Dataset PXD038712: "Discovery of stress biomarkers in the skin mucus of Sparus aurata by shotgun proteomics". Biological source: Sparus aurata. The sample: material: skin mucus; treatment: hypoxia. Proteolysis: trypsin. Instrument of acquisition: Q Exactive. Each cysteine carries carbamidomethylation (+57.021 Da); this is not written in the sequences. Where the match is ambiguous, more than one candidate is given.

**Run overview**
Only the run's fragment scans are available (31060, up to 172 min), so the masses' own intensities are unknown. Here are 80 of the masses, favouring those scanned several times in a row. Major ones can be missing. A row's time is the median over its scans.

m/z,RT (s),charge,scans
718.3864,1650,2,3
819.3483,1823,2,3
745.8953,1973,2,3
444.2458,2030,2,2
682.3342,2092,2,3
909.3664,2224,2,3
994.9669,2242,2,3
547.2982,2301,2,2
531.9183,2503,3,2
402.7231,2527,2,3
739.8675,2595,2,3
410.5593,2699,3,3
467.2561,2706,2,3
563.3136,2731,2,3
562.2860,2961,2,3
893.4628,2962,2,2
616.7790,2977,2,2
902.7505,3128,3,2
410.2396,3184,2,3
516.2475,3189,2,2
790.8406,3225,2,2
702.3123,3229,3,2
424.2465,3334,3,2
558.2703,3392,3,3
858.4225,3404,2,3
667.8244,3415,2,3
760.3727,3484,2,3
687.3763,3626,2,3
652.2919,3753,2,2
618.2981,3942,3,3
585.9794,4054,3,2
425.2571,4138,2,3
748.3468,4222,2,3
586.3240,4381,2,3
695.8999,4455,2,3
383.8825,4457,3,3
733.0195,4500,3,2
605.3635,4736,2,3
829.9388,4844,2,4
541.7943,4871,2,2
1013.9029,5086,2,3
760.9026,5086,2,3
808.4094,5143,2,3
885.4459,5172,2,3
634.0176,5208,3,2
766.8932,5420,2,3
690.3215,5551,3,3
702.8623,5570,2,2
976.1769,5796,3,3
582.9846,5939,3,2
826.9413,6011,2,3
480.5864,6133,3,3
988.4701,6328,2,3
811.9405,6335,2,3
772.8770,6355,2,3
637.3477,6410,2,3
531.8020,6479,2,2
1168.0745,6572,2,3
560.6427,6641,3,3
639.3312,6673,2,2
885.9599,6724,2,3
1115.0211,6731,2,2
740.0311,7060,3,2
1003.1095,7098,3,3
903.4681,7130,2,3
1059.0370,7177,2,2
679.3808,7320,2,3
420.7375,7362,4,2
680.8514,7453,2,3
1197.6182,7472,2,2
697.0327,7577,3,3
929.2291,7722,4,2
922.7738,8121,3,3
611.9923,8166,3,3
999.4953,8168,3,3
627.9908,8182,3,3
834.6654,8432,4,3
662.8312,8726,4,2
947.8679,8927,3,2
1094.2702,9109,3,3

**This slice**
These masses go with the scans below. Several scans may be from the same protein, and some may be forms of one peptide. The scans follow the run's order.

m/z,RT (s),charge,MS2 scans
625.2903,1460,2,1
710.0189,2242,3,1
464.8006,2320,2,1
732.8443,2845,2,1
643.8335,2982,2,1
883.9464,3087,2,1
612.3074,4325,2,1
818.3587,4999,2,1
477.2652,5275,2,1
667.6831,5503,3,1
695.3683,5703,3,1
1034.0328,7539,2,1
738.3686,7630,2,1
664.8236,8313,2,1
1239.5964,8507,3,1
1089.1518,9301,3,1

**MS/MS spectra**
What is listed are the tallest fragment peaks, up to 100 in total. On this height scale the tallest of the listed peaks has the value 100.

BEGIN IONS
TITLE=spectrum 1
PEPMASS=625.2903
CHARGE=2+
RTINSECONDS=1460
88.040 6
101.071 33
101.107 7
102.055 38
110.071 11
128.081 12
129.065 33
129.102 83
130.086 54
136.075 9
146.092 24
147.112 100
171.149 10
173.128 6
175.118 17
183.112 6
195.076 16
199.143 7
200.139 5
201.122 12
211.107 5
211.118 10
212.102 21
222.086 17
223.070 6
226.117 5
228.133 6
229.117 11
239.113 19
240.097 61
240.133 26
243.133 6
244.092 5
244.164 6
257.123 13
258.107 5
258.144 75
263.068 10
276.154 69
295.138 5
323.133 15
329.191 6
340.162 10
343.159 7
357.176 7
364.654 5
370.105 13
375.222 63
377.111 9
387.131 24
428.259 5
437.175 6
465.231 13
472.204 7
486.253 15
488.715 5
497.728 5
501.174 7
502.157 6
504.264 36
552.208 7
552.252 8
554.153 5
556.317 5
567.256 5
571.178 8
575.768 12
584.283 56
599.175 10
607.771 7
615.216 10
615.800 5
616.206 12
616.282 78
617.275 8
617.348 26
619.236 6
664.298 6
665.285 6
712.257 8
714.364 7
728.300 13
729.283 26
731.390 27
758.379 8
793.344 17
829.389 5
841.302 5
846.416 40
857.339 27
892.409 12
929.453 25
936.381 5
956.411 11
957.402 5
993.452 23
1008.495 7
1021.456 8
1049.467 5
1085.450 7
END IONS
Assigned peaks: {"y1": 147.112, "y1-H2O": 129.102, "p-H2O²⁺": 616.282, "y2-H2O": 258.144, "y2": 276.154, "y3": 375.222, "b2-NH3": 240.097, "y1-NH3": 130.086, "y7": 846.416, "immonium E": 102.055, "y4": 504.264, "a1": 101.071, "b7-H2O": 857.339, "y6": 731.390, "y5": 617.348, "b6-NH3": 729.283, "y8-CH4SO": 929.453, "b3-NH3": 387.131, "y8": 993.452, "b2-H2O": 239.113, "y4-H2O": 486.253, "b6-H2O": 728.300, "b2": 257.123, "b5-NH3": 616.206, "internal-EV-CO": 201.122, "internal-EV": 229.117, "b8-H2O": 956.411, "internal-M[+15.9949]D": 263.068, "b5-H2O": 615.216, "b3-CH4SO": 340.162, "internal-M[+15.9949]DN": 377.111, "y9-H2O²⁺": 552.252, "immonium K": 101.107, "internal-DNLE": 472.204, "b9-H2O": 1085.450, "internal-NLE": 357.176, "internal-DNL": 343.159, "b4-H2O": 501.174, "y6-NH3": 714.364, "b4-NH3": 502.157, "internal-NL": 228.133, "immonium D": 88.040, "internal-LE": 243.133, "internal-EV-H2O": 211.107, "b8-NH3": 957.402, "y7-NH3": 829.389, "y8-NH3²⁺": 488.715, "internal-NL-CO": 200.139}
Peptide matches:
1. QQM[+15.9949]DNLEVEK: 99%
Source protein: Major vault protein (MVP, A0A671WGR6)

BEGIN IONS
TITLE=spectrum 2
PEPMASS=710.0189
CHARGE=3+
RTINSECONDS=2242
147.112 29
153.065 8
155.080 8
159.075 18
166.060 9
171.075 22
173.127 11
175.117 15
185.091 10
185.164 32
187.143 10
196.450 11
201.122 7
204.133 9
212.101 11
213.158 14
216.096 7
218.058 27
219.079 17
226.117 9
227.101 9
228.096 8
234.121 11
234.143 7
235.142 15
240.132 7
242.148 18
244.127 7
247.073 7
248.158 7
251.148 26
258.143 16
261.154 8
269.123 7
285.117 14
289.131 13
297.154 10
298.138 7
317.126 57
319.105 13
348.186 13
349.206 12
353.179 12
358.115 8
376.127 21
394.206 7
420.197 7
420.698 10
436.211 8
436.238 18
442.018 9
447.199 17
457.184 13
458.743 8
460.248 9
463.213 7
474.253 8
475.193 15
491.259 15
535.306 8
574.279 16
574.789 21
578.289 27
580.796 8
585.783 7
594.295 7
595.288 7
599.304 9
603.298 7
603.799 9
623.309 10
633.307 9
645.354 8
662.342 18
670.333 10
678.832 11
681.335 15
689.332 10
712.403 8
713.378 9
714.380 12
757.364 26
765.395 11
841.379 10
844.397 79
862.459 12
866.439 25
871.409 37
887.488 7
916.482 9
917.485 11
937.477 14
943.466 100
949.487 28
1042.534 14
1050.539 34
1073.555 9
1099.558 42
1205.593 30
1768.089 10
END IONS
Assigned peaks: {"y9": 943.466, "y8": 844.397, "internal-CGV": 317.126, "y11": 1099.558, "y1": 147.112, "y7": 757.364, "internal-SACG": 376.127, "y4": 436.238, "y10": 1042.534, "internal-SAC": 319.105, "y3": 349.206, "b3-H2O": 297.154, "y6": 670.333, "y5": 599.304, "b3-NH3": 298.138, "y2": 248.158, "b4-H2O": 394.206}
Peptide matches:
1. SNLPLVSSACGVVSSAYSTTK: 90%
Source protein: Perilipin (plin3, A0A671XBN6)

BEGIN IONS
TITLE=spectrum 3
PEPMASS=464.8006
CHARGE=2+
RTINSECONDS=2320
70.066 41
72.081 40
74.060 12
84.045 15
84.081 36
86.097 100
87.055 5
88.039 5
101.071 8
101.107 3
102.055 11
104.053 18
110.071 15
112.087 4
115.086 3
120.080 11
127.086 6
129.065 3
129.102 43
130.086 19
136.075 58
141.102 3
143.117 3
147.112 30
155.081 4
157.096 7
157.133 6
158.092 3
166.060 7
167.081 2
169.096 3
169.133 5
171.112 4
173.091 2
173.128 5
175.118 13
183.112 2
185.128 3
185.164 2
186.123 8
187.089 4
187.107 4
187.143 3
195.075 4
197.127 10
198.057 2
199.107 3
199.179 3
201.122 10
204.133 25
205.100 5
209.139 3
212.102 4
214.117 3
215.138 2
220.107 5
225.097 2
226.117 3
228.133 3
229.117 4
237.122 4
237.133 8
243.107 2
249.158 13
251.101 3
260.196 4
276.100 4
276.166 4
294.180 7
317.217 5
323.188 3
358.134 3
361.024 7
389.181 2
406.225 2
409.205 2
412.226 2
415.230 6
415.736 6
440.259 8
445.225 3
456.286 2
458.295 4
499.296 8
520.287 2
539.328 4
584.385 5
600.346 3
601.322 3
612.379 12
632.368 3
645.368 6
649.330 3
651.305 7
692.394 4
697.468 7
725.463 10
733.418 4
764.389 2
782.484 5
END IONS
Assigned peaks: {"immonium L/I": 86.097, "y1-H2O": 129.102, "immonium K-NH3": 84.081, "y1": 147.112, "y2": 204.133, "y1-NH3": 130.086, "immonium Q-NH3": 84.045, "b5": 612.379, "immonium T": 74.060, "b6": 725.463, "immonium Q": 101.071, "y2-H2O": 186.123, "b4": 499.296, "a6": 697.468, "y3": 317.217, "b7": 782.484, "a5": 584.385, "immonium R-NH3": 112.087, "y2-NH3": 187.107, "immonium K": 101.107, "p-NH3²⁺": 456.286}
Peptide matches:
1. RLQTLLGK: 95%
Source protein: Hypoxia up-regulated protein 1 (HYOU1, A0A671VD86)

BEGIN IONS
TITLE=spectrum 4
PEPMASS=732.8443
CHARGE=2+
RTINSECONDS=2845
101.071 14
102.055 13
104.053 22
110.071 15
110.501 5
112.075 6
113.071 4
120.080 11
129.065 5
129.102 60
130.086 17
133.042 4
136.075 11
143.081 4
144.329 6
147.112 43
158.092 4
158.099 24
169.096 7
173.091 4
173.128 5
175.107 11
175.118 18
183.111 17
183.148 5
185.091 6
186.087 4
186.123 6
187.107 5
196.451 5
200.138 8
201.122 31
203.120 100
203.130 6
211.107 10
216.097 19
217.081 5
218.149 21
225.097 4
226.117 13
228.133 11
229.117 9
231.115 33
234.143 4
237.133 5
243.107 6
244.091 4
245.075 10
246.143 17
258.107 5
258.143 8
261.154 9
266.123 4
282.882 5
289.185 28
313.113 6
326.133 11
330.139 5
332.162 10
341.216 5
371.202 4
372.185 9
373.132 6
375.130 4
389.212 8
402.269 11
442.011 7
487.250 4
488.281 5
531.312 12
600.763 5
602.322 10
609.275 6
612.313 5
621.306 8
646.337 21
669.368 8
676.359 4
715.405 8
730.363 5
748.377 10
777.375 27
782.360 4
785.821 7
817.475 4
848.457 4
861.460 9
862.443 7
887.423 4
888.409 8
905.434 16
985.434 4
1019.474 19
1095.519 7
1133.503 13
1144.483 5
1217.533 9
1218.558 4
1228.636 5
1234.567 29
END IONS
Assigned peaks: {"a2": 203.120, "y1-H2O": 129.102, "y1": 147.112, "b2": 231.115, "y2-NH3": 201.122, "y11": 1234.567, "y3": 289.185, "y7": 777.375, "immonium M": 104.053, "y6": 646.337, "y2": 218.149, "y9": 1019.474, "internal-TN": 216.097, "y1-NH3": 130.086, "y8": 905.434, "immonium Q": 101.071, "immonium E": 102.055, "y5": 531.312, "y4": 402.269, "b3": 332.162, "internal-DE": 245.075, "y11-NH3": 1217.533, "y8-NH3": 888.409, "y2-H2O": 200.138, "y11-NH3²⁺": 609.275, "internal-NQ": 243.107, "internal-DE-CO": 217.081, "internal-TNN": 330.139, "internal-AA": 143.081, "internal-QMD": 375.130, "y8-H2O": 887.423}
Peptide matches:
1. MVTNNQMDEIAAK: 99%
Source protein: THO complex 1 (THOC1, A0A671XYG0)

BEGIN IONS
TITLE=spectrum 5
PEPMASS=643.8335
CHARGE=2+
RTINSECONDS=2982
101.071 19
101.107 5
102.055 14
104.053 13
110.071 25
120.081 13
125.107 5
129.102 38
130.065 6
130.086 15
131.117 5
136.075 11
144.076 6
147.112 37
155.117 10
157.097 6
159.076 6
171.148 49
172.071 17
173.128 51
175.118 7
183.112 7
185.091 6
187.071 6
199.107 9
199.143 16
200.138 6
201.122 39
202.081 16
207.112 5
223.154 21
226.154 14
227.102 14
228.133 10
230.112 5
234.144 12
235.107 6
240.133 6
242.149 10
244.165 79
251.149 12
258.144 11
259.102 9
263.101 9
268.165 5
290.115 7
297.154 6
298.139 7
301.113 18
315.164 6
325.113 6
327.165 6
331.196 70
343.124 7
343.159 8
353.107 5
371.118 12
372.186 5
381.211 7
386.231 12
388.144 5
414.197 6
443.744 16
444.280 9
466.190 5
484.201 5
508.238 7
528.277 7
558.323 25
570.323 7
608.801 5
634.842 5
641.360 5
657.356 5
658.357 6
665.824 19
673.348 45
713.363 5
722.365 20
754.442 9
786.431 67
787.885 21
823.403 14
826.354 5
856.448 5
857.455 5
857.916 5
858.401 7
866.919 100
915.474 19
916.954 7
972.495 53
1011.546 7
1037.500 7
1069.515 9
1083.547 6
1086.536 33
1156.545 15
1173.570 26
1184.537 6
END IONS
Assigned peaks: {"y2": 244.165, "y3": 331.196, "y7": 786.431, "y9": 972.495, "a2": 173.128, "y6": 673.348, "b2": 201.122, "y1-H2O": 129.102, "y1": 147.112, "y10": 1086.536, "y11": 1173.570, "y5": 558.323, "y8": 915.474, "internal-NGE": 301.113, "internal-NG": 172.071, "internal-SN": 202.081, "y1-NH3": 130.086, "y11-NH3": 1156.545, "immonium E": 102.055, "y2-H2O": 226.154, "internal-NI": 228.133, "internal-SNG": 259.102, "y4": 444.280, "y10-NH3": 1069.515, "internal-LDN": 343.159, "b2-H2O": 183.112, "b3-NH3": 298.139, "internal-NI-CO": 200.138, "internal-SP-CO": 157.097, "internal-GE": 187.071, "b3-H2O": 297.154, "b3": 315.164, "internal-SP": 185.091, "internal-NGEL": 414.197, "internal-GE-CO": 159.076, "internal-NG-CO": 144.076, "b8-NH3": 826.354, "internal-SNGE": 388.144, "b4": 372.186, "b5-NH3": 484.201, "immonium K": 101.107}
Peptide matches:
1. LSNGELDNISPK: 99%
Source protein: Platelet-activating factor acetylhydrolase IB subunit alpha1 (PAFAH1B3, A0A671WH66)

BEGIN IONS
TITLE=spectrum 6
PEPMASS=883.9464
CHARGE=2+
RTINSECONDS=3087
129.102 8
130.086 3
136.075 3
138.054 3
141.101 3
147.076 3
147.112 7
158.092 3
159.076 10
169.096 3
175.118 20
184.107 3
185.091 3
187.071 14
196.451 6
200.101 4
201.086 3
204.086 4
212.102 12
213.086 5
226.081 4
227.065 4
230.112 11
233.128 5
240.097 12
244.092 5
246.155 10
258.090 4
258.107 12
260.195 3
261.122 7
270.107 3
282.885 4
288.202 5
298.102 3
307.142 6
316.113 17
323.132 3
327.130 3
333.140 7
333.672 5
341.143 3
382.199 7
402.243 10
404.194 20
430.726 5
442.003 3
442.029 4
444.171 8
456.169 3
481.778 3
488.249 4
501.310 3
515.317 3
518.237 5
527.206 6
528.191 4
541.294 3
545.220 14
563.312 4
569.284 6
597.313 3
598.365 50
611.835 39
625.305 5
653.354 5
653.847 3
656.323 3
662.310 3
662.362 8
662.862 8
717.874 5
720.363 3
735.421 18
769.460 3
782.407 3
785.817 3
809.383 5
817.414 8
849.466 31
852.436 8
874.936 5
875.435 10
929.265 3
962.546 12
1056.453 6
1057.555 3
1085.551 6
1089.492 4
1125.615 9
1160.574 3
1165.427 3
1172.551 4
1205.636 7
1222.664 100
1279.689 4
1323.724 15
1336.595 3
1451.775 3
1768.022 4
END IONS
Assigned peaks: {"y11": 1222.664, "y6": 598.365, "y11²⁺": 611.835, "y8": 849.466, "y1": 175.118, "y7": 735.421, "b3": 316.113, "y12": 1323.724, "b2": 187.071, "b5": 545.220, "internal-EQ": 258.107, "internal-QT-H2O": 212.102, "y9": 962.546, "internal-EQ-H2O": 240.097, "internal-QT": 230.112, "y2": 246.155, "a2": 159.076, "p-NH3²⁺": 875.435, "y4": 402.243, "y10": 1125.615, "y12²⁺ iso1": 662.862, "y15-H2O²⁺": 817.414, "b4": 444.171, "y12²⁺": 662.362, "internal-PY": 261.122, "y11-NH3": 1205.636, "b5-H2O": 527.206, "y13-NH3²⁺": 717.874, "internal-PYINH": 625.305, "internal-PY-CO": 233.128, "p-H2O²⁺": 874.936, "y12-H2O²⁺": 653.354, "internal-PYIN": 488.249, "y10²⁺": 563.312, "b5-NH3": 528.191, "b3-H2O": 298.102, "y5": 501.310, "y13": 1451.775, "y14-NH3²⁺": 782.407, "internal-AE": 201.086, "y12-NH3²⁺": 653.847, "y1-NH3": 158.092, "immonium Y": 136.075, "y9²⁺": 481.778}
Peptide matches:
1. DAEQTPYINHPVGVAR: 75%

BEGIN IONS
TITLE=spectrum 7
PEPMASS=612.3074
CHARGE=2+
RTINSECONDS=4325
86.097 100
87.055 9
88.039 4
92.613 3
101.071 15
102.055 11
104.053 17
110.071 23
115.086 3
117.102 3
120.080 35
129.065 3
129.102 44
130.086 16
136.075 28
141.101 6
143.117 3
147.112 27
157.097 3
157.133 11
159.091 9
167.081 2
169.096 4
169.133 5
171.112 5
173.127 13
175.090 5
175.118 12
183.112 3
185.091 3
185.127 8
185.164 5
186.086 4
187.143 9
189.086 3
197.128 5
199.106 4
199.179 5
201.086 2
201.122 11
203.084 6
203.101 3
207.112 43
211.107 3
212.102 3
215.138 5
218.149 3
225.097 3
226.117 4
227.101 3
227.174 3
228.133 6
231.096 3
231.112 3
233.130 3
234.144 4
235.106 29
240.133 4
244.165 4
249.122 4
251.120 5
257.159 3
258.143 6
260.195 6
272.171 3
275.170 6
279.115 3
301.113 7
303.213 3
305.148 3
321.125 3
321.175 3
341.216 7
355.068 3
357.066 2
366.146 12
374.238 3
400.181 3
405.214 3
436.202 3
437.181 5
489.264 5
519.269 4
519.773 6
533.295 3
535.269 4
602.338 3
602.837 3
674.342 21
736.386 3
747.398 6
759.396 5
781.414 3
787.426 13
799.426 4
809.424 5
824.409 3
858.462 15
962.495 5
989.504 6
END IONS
Assigned peaks: {"immonium L/I": 86.097, "y1-H2O": 129.102, "a2": 207.112, "immonium F": 120.080, "b2": 235.106, "y1": 147.112, "y6": 674.342, "immonium M": 104.053, "y1-NH3": 130.086, "y8": 858.462, "immonium Q": 101.071, "y7": 787.426, "b3": 366.146, "internal-AL-CO": 157.133, "internal-AL": 185.127, "internal-GQD": 301.113, "y2-NH3": 258.143, "internal-VQ": 228.133, "y2": 275.170, "internal-MA": 203.084, "y9": 989.504, "b4": 437.181, "internal-FM-CO": 251.120, "internal-LG": 171.112, "internal-MA-CO": 175.090, "y4": 489.264, "immonium D": 88.039, "internal-GQ": 186.086, "y3": 374.238, "y2-H2O": 257.159, "internal-FM": 279.115, "internal-LG-CO": 143.117, "internal-GQDV": 400.181}
Peptide matches:
1. SFMALGQDVQK: 99%
Source protein: Cell cycle associated protein 1a (CAPRIN1, A0A671UD07)

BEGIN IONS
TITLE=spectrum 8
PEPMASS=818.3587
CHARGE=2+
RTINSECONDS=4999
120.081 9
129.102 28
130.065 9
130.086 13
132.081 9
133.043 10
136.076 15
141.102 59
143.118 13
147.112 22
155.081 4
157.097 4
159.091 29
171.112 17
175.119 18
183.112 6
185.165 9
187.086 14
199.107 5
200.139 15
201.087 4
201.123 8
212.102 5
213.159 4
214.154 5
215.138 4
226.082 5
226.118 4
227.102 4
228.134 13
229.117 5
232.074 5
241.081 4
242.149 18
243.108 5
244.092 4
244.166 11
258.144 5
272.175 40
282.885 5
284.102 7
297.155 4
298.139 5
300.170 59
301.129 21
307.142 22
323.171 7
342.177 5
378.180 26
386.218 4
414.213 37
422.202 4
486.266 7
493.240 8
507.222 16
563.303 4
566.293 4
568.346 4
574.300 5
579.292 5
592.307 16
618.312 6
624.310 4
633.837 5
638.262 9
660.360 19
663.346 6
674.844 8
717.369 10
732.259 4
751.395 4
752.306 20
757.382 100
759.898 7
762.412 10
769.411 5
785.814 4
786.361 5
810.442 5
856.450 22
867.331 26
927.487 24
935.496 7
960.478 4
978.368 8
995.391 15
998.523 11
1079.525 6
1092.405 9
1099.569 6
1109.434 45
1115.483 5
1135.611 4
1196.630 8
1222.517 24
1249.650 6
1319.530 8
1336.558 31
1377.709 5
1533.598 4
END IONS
Assigned peaks: {"b2": 300.170, "y9": 1109.434, "a2": 272.175, "b3": 414.213, "y11": 1336.558, "immonium W": 159.091, "y1-H2O": 129.102, "y7": 867.331, "y3": 378.180, "y10": 1222.517, "y2": 307.142, "y1": 147.112, "y6": 752.306, "y4": 507.222, "y8": 995.391, "y1-NH3": 130.086, "immonium C(cam)": 133.043, "y9-NH3": 1092.405, "y5": 638.262, "y8-NH3": 978.368, "y11-NH3": 1319.530, "internal-NLN": 342.177, "b5-NH3": 624.310, "a3": 386.218}
Peptide matches:
1. LWNLNQDNMEACK: 90%
Source protein: THO complex 1 (THOC1, A0A671XYG0)

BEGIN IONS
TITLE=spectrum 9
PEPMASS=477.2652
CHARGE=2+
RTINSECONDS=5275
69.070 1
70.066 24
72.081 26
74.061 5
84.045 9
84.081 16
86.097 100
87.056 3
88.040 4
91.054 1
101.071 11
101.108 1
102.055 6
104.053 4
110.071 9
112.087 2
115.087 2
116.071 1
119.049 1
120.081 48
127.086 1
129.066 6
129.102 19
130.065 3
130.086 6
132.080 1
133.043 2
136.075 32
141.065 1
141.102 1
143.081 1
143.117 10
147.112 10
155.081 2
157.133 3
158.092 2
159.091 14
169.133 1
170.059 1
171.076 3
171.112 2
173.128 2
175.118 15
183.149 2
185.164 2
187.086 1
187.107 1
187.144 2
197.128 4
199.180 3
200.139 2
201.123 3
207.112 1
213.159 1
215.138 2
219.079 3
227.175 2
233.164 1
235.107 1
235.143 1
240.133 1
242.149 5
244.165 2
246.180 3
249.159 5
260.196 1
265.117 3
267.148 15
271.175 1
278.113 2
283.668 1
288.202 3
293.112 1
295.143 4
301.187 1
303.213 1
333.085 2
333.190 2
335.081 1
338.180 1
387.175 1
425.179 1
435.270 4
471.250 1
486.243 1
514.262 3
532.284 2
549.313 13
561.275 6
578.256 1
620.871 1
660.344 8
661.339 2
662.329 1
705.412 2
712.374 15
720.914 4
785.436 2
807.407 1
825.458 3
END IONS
Assigned peaks: {"immonium L/I": 86.097, "immonium F": 120.081, "immonium Y": 136.075, "y5": 712.374, "y1": 175.118, "y4": 549.313, "a2": 101.071, "b2": 129.066, "b3": 242.149, "y3": 435.270, "immonium N": 87.056, "y6": 825.458, "y2": 288.202, "y1-NH3": 158.092, "immonium R-NH3": 112.087, "internal-YN": 278.113, "y4-NH3": 532.284, "y2-NH3": 271.175, "internal-YNF": 425.179}
Peptide matches:
1. GALYNFIR: 99%
Source protein: Carotenoid-cleaving dioxygenase, mitochondrial (BCO2, A0A671YFZ2)

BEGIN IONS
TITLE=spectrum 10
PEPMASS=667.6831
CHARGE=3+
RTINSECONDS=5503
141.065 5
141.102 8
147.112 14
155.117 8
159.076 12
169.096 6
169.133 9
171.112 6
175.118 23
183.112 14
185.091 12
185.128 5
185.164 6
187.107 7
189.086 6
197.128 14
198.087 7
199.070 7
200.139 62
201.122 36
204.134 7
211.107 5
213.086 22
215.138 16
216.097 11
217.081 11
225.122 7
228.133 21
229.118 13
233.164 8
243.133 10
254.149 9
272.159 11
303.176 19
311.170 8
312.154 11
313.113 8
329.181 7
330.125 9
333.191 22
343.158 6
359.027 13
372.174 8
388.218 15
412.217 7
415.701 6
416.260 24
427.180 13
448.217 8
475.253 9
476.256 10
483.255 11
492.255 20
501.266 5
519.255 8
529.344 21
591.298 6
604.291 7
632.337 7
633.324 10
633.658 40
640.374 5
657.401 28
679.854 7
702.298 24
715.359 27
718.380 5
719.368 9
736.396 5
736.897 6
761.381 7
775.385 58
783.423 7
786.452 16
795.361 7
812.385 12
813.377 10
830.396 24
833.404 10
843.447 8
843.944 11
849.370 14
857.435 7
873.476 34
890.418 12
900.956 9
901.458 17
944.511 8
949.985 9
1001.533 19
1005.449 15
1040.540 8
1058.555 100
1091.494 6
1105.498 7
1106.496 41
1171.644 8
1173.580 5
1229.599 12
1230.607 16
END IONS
Assigned peaks: {"y10": 1058.555, "y7": 873.476, "y5": 657.401, "b9": 830.396, "y3": 416.260, "y1": 175.118, "y4": 529.344, "internal-GLG": 228.133, "y9": 1001.533, "y2": 303.176, "b9-H2O": 812.385, "b2": 159.076, "b3": 272.159, "internal-GAS": 216.097, "b6-H2O": 483.255, "b9-NH3": 813.377, "b3-H2O": 254.149, "y10-H2O": 1040.540, "y8": 944.511, "b4-H2O": 311.170, "y11": 1171.644, "b5-H2O": 412.217, "b4": 329.181, "internal-GAS-H2O": 198.087, "b6": 501.266, "b2-H2O": 141.065, "y5-NH3": 640.374}
Peptide matches:
1. TGLGTASNQIGGASEQLLQR: 99%
Source protein: Perilipin (plin3, A0A671XBN6)

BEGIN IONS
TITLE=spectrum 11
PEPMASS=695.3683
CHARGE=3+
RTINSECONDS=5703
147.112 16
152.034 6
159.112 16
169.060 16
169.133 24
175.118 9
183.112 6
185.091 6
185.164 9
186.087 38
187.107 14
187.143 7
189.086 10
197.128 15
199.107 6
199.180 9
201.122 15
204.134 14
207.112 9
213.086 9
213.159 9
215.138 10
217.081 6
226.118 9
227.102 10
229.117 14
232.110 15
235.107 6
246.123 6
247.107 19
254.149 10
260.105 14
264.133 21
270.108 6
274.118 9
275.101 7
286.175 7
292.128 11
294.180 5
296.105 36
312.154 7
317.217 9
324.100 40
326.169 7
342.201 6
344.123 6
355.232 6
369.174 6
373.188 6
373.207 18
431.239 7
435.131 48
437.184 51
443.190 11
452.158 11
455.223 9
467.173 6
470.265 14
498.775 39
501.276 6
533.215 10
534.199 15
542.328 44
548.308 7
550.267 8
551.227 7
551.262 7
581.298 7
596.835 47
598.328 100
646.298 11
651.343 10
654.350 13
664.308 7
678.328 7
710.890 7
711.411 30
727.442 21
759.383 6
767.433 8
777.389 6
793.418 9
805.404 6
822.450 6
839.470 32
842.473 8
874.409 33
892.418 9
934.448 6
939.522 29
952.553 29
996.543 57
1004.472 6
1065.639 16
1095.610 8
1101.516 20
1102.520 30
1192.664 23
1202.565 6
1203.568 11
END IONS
Assigned peaks: {"y10": 996.543, "b3-NH3": 435.131, "y12²⁺": 596.835, "y5": 542.328, "y10²⁺": 498.775, "b7-H2O": 874.409, "y9": 939.522, "y12": 1192.664, "y7": 727.442, "a2": 264.133, "y1": 147.112, "y3²⁺": 159.112, "b4-NH3": 534.199, "y9²⁺": 470.265, "y2-NH3": 187.107, "y2": 204.134, "y13²⁺": 654.350, "b2": 292.128, "b3": 452.158, "b5-H2O": 646.298, "b4-H2O": 533.215, "internal-PVG": 254.149, "y3": 317.217, "b7": 892.418, "b2-H2O": 274.118, "y15²⁺": 767.433, "y8": 842.473, "y11": 1095.610, "y14²⁺": 710.890, "b2-NH3": 275.101, "internal-DPV": 312.154, "y11²⁺": 548.308, "internal-LDP": 326.169, "b4": 551.227, "b5": 664.308, "internal-GPD": 270.108, "internal-ILD": 342.201, "b6": 777.389, "internal-DPVG": 369.174, "b6-H2O": 759.383, "internal-CVI": 373.188}
Peptide matches:
1. QYCVILDPVGPDGKPQLGK: 99%
Source protein: Major vault protein (MVP, A0A671WGR6)

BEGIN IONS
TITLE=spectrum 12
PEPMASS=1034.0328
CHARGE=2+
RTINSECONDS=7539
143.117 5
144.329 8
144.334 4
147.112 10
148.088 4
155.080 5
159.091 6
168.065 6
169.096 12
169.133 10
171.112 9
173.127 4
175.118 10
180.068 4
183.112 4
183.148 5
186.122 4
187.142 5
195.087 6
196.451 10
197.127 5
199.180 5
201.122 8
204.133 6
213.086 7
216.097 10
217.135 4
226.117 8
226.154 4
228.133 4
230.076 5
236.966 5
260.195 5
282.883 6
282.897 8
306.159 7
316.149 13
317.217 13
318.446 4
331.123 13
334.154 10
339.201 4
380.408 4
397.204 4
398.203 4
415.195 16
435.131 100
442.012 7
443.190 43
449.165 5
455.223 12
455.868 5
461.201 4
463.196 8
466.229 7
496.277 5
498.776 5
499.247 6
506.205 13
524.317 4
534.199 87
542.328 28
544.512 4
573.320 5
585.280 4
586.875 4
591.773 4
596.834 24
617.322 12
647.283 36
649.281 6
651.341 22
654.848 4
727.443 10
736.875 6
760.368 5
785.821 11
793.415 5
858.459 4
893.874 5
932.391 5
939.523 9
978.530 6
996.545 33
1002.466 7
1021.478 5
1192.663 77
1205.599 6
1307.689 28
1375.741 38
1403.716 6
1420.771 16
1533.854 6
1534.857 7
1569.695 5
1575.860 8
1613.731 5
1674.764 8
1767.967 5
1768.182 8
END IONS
Against scan 11, this peptide measures about 17.03 Da lighter. Recurring here: scan 11's y3, y5, y7, y9, y10, y10²⁺, y12 and y12²⁺. Shifted by that mass: that scan's b3 to 435.131, b4 to 534.199, b5 to 647.283, b6 to 760.368.
Assigned peaks: {"b3": 435.131, "b4": 534.199, "y12": 1192.663, "b5": 647.283, "y10": 996.545, "y5": 542.328, "y13": 1307.689, "y12²⁺": 596.834, "y14": 1420.771, "y3": 317.217, "a4": 506.205, "y1": 147.112, "internal-PV-CO": 169.133, "y7": 727.443, "internal-LG": 171.112, "y9": 939.523, "internal-PQ": 226.117, "y15 iso1": 1534.857, "internal-DP": 213.086, "internal-PVGPD": 466.229, "y2": 204.133, "y15": 1533.854, "internal-PV": 197.127, "internal-GP": 155.080, "y10²⁺": 498.776, "b6": 760.368, "internal-LG-CO": 143.117, "internal-PDGK": 398.203, "internal-PQL": 339.201, "y2-H2O": 186.122, "internal-KP": 226.154}
Peptide matches:
1. [-17.0265]-QYCVILDPVGPDGKPQLGK: 99%
Source protein: Major vault protein (MVP, A0A671WGR6)

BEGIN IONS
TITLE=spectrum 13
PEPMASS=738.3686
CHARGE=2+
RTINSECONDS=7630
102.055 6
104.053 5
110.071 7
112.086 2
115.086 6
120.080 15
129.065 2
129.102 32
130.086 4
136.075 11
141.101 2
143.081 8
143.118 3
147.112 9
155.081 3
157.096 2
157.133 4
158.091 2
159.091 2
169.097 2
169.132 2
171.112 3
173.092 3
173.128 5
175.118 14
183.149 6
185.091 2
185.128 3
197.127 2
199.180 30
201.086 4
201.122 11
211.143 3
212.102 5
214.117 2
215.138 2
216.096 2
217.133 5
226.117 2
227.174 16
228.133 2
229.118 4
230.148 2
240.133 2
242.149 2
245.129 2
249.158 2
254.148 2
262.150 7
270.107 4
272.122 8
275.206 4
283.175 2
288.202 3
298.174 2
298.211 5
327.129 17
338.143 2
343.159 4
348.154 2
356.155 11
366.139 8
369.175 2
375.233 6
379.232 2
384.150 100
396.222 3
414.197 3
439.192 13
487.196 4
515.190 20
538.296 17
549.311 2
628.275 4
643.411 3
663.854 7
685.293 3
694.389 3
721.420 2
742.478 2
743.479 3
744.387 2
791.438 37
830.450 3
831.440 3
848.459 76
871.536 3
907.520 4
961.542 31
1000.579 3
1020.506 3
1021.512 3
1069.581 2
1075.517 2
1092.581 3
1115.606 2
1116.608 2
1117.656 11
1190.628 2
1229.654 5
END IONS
Assigned peaks: {"b5": 384.150, "y8": 848.459, "y7": 791.438, "internal-GV-CO": 129.102, "y9": 961.542, "b6": 515.190, "b4": 327.129, "y4": 538.296, "y1": 175.118, "immonium Y": 136.075, "a5": 356.155, "internal-LS": 201.122, "b5-H2O": 366.139, "y2": 262.150, "y3": 375.233, "immonium M": 104.053, "internal-LS-CO": 173.128, "internal-GPG": 212.102, "b7": 628.275, "b3": 270.107, "a6": 487.196, "y7²⁺": 396.222, "y8-NH3": 831.440, "internal-LG": 171.112, "b8": 685.293, "y10": 1092.581, "internal-GP": 155.081, "internal-LG-CO": 143.118, "y8-H2O": 830.450, "y6": 694.389, "internal-ML": 245.129, "internal-PGV": 254.148, "internal-AG": 129.065, "internal-SAG": 216.096, "y1-NH3": 158.091, "internal-GV": 157.096, "immonium R-NH3": 112.086}
Peptide matches:
1. [-17.0265]-QSAGGMLGPGVYLSR: 99%
Source protein: PARP catalytic domain-containing protein (A0A671XFI1)

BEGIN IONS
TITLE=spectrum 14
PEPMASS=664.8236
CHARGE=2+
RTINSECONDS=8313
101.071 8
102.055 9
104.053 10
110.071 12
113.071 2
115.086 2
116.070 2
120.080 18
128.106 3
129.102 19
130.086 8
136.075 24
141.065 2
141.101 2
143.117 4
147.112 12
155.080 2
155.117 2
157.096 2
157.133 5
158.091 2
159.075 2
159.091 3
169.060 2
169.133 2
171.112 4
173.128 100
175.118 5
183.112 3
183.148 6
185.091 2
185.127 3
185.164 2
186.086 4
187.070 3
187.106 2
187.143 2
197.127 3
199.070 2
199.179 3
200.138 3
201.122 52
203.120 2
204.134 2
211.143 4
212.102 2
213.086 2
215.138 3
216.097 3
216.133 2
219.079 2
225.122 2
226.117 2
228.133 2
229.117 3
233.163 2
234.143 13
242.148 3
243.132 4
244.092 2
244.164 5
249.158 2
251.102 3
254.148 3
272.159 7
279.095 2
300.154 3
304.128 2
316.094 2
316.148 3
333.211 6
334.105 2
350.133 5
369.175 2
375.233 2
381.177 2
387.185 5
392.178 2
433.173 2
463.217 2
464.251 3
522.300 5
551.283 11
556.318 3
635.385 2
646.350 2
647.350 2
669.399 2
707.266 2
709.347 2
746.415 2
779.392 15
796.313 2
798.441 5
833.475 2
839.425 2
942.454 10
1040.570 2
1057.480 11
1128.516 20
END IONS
Assigned peaks: {"a2": 173.128, "b2": 201.122, "immonium Y": 136.075, "y10": 1128.516, "y1-H2O": 129.102, "y7": 779.392, "y2": 234.143, "y1": 147.112, "y9": 1057.480, "y5": 551.283, "y8": 942.454, "immonium M": 104.053, "y1-NH3": 130.086, "b3": 272.159, "y3": 333.211, "a3": 244.164, "internal-LA-CO": 157.133, "internal-ADY": 350.133, "b4": 387.185, "internal-LA": 185.127, "internal-DY-CO": 251.102, "y4": 464.251, "internal-AD": 187.070, "internal-LD": 229.117, "internal-LAD": 300.154, "internal-LDS": 316.148, "b3-H2O": 254.148, "b2-H2O": 183.112, "internal-DSMV": 433.173, "internal-DSM": 334.105, "internal-DYL": 392.178, "internal-AD-CO": 159.075, "internal-DY": 279.095, "b4-H2O": 369.175, "y2-H2O": 216.133, "internal-SM": 219.079, "internal-DSM-H2O": 316.094, "y8-NH3²⁺": 463.217, "internal-VS": 187.106}
Peptide matches:
1. SLADYLDSMVSK: 99%
Source protein: THO complex 1 (THOC1, A0A671XYG0)

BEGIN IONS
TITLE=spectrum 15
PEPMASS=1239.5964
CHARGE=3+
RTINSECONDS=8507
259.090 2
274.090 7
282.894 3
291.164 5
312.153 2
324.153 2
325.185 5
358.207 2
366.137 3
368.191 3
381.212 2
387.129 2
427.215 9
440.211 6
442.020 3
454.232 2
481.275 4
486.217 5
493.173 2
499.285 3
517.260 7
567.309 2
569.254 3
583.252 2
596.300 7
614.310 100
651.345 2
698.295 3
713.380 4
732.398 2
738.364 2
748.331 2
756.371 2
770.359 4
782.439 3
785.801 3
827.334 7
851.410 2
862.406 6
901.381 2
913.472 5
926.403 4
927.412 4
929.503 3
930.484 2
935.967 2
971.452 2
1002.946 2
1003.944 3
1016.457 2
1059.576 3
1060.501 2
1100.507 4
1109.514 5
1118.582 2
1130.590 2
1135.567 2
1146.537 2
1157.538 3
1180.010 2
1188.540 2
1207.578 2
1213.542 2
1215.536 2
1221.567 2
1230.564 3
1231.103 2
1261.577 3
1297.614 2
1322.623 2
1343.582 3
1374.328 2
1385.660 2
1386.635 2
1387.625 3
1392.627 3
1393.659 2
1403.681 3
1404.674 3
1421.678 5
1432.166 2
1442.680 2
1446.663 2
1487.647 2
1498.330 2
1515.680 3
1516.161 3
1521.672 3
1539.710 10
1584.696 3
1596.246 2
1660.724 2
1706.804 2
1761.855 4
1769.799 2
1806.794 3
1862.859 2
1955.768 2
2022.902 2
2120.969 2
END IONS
Assigned peaks: {"y6": 614.310, "y14": 1539.710, "internal-PTLN[+0.9840]": 427.215, "y6-H2O": 596.300, "y5": 517.260, "internal-PVQD": 440.211, "y3": 291.164, "internal-PVQ": 325.185, "b15": 1421.678, "y14²⁺": 770.359, "y10": 1100.507, "b5-H2O": 481.275, "y7": 713.380, "internal-PVQDEE": 698.295, "b5": 499.285, "b8-H2O": 782.439, "internal-PVQDE": 569.254, "b9-H2O": 929.503, "b15-NH3": 1404.674, "y12": 1343.582, "b15-H2O": 1403.681, "b4-H2O": 368.191, "y9": 971.452, "b9-NH3": 930.484, "y16": 1769.799, "y11": 1215.536, "internal-PPE": 324.153, "b12": 1118.582, "internal-EE": 259.090}
Peptide matches:
1. LGNTISTLFGGGSSEPTLN[+0.9840]VTEPVQDEEEVPPESGK with an M+1 precursor: 65%
2. LGNTISTLFGGGSSEPTLNVTEPVQDEEEVPPESGK with an M+2 precursor: 25%
Source protein: Hypoxia up-regulated protein 1 (HYOU1, A0A671VD86)

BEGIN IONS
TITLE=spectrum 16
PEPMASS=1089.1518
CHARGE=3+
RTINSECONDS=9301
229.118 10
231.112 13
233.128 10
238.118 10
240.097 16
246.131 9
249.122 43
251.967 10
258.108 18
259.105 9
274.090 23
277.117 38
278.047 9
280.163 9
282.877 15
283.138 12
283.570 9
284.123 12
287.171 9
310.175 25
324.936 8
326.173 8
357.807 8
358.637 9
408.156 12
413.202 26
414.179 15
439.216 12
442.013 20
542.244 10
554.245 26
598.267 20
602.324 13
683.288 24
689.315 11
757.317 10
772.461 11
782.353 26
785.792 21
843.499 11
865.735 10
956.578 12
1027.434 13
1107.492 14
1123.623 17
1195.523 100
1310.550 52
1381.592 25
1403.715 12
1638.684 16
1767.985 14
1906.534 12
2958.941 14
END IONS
Assigned peaks: {"y10": 1195.523, "y11": 1310.550, "a2": 249.122, "b2": 277.117, "y6": 782.353, "internal-PSLD": 413.202, "y4": 554.245, "y2": 310.175, "y12": 1381.592, "y5": 683.288, "y10²⁺": 598.267, "internal-EQ": 258.108, "y14": 1638.684, "internal-EQ-H2O": 240.097, "internal-PANM": 414.179, "y8": 1027.434, "b3": 408.156, "internal-PAN": 283.138, "internal-ADP": 284.123, "y3": 439.216, "internal-PSLDEF": 689.315, "internal-PSLDE": 542.244, "internal-LD": 229.118, "b2-H2O": 259.105}
Peptide matches:
1. EFMPSLDEFFAEAIEQADPANMVEDEYK: 90%
Source protein: THO complex 1 (THOC1, A0A671XYG0)

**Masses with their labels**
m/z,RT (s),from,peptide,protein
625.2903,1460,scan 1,QQM[+15.9949]DNLEVEK,MVP
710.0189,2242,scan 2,SNLPLVSSACGVVSSAYSTTK,plin3
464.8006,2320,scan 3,RLQTLLGK,HYOU1
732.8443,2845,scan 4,MVTNNQMDEIAAK,THOC1
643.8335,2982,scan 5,LSNGELDNISPK,PAFAH1B3
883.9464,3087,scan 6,DAEQTPYINHPVGVAR (uncertain),-
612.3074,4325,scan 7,SFMALGQDVQK,CAPRIN1
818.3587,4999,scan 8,LWNLNQDNMEACK,THOC1
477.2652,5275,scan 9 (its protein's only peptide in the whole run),GALYNFIR,BCO2 (rests on one peptide)
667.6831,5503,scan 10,TGLGTASNQIGGASEQLLQR,plin3
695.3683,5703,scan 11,QYCVILDPVGPDGKPQLGK,MVP
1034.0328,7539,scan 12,[-17.0265]-QYCVILDPVGPDGKPQLGK,MVP
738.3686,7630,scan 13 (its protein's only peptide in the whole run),[-17.0265]-QSAGGMLGPGVYLSR,PARP catalytic domain-containing protein (A0A671XFI1) (rests on one peptide)
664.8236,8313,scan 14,SLADYLDSMVSK,THOC1
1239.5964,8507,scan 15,LGNTISTLFGGGSSEPTLN[+0.9840]VTEPVQDEEEVPPESGK with an M+1 precursor (uncertain),HYOU1
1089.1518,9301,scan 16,EFMPSLDEFFAEAIEQADPANMVEDEYK,THOC1

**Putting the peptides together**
- Scans 1, 11 and 12: 2 peptides of Major vault protein (MVP, A0A671WGR6). These scans cover residues 293-311 and 795-804 of its 882 residues.
- Scans 2 and 10: 2 peptides of Perilipin (plin3, A0A671XBN6). These scans cover residues 30-50 and 262-281 of its 426 residues.
- Scans 3 and 15: 2 peptides of Hypoxia up-regulated protein 1 (HYOU1, A0A671VD86). These scans cover residues 92-99 and 566-601 of its 989 residues.
- Scans 4, 8, 14 and 16: 4 peptides of THO complex 1 (THOC1, A0A671XYG0). These scans cover residues 442-454, 459-486, 518-529 and 570-582 of its 658 residues.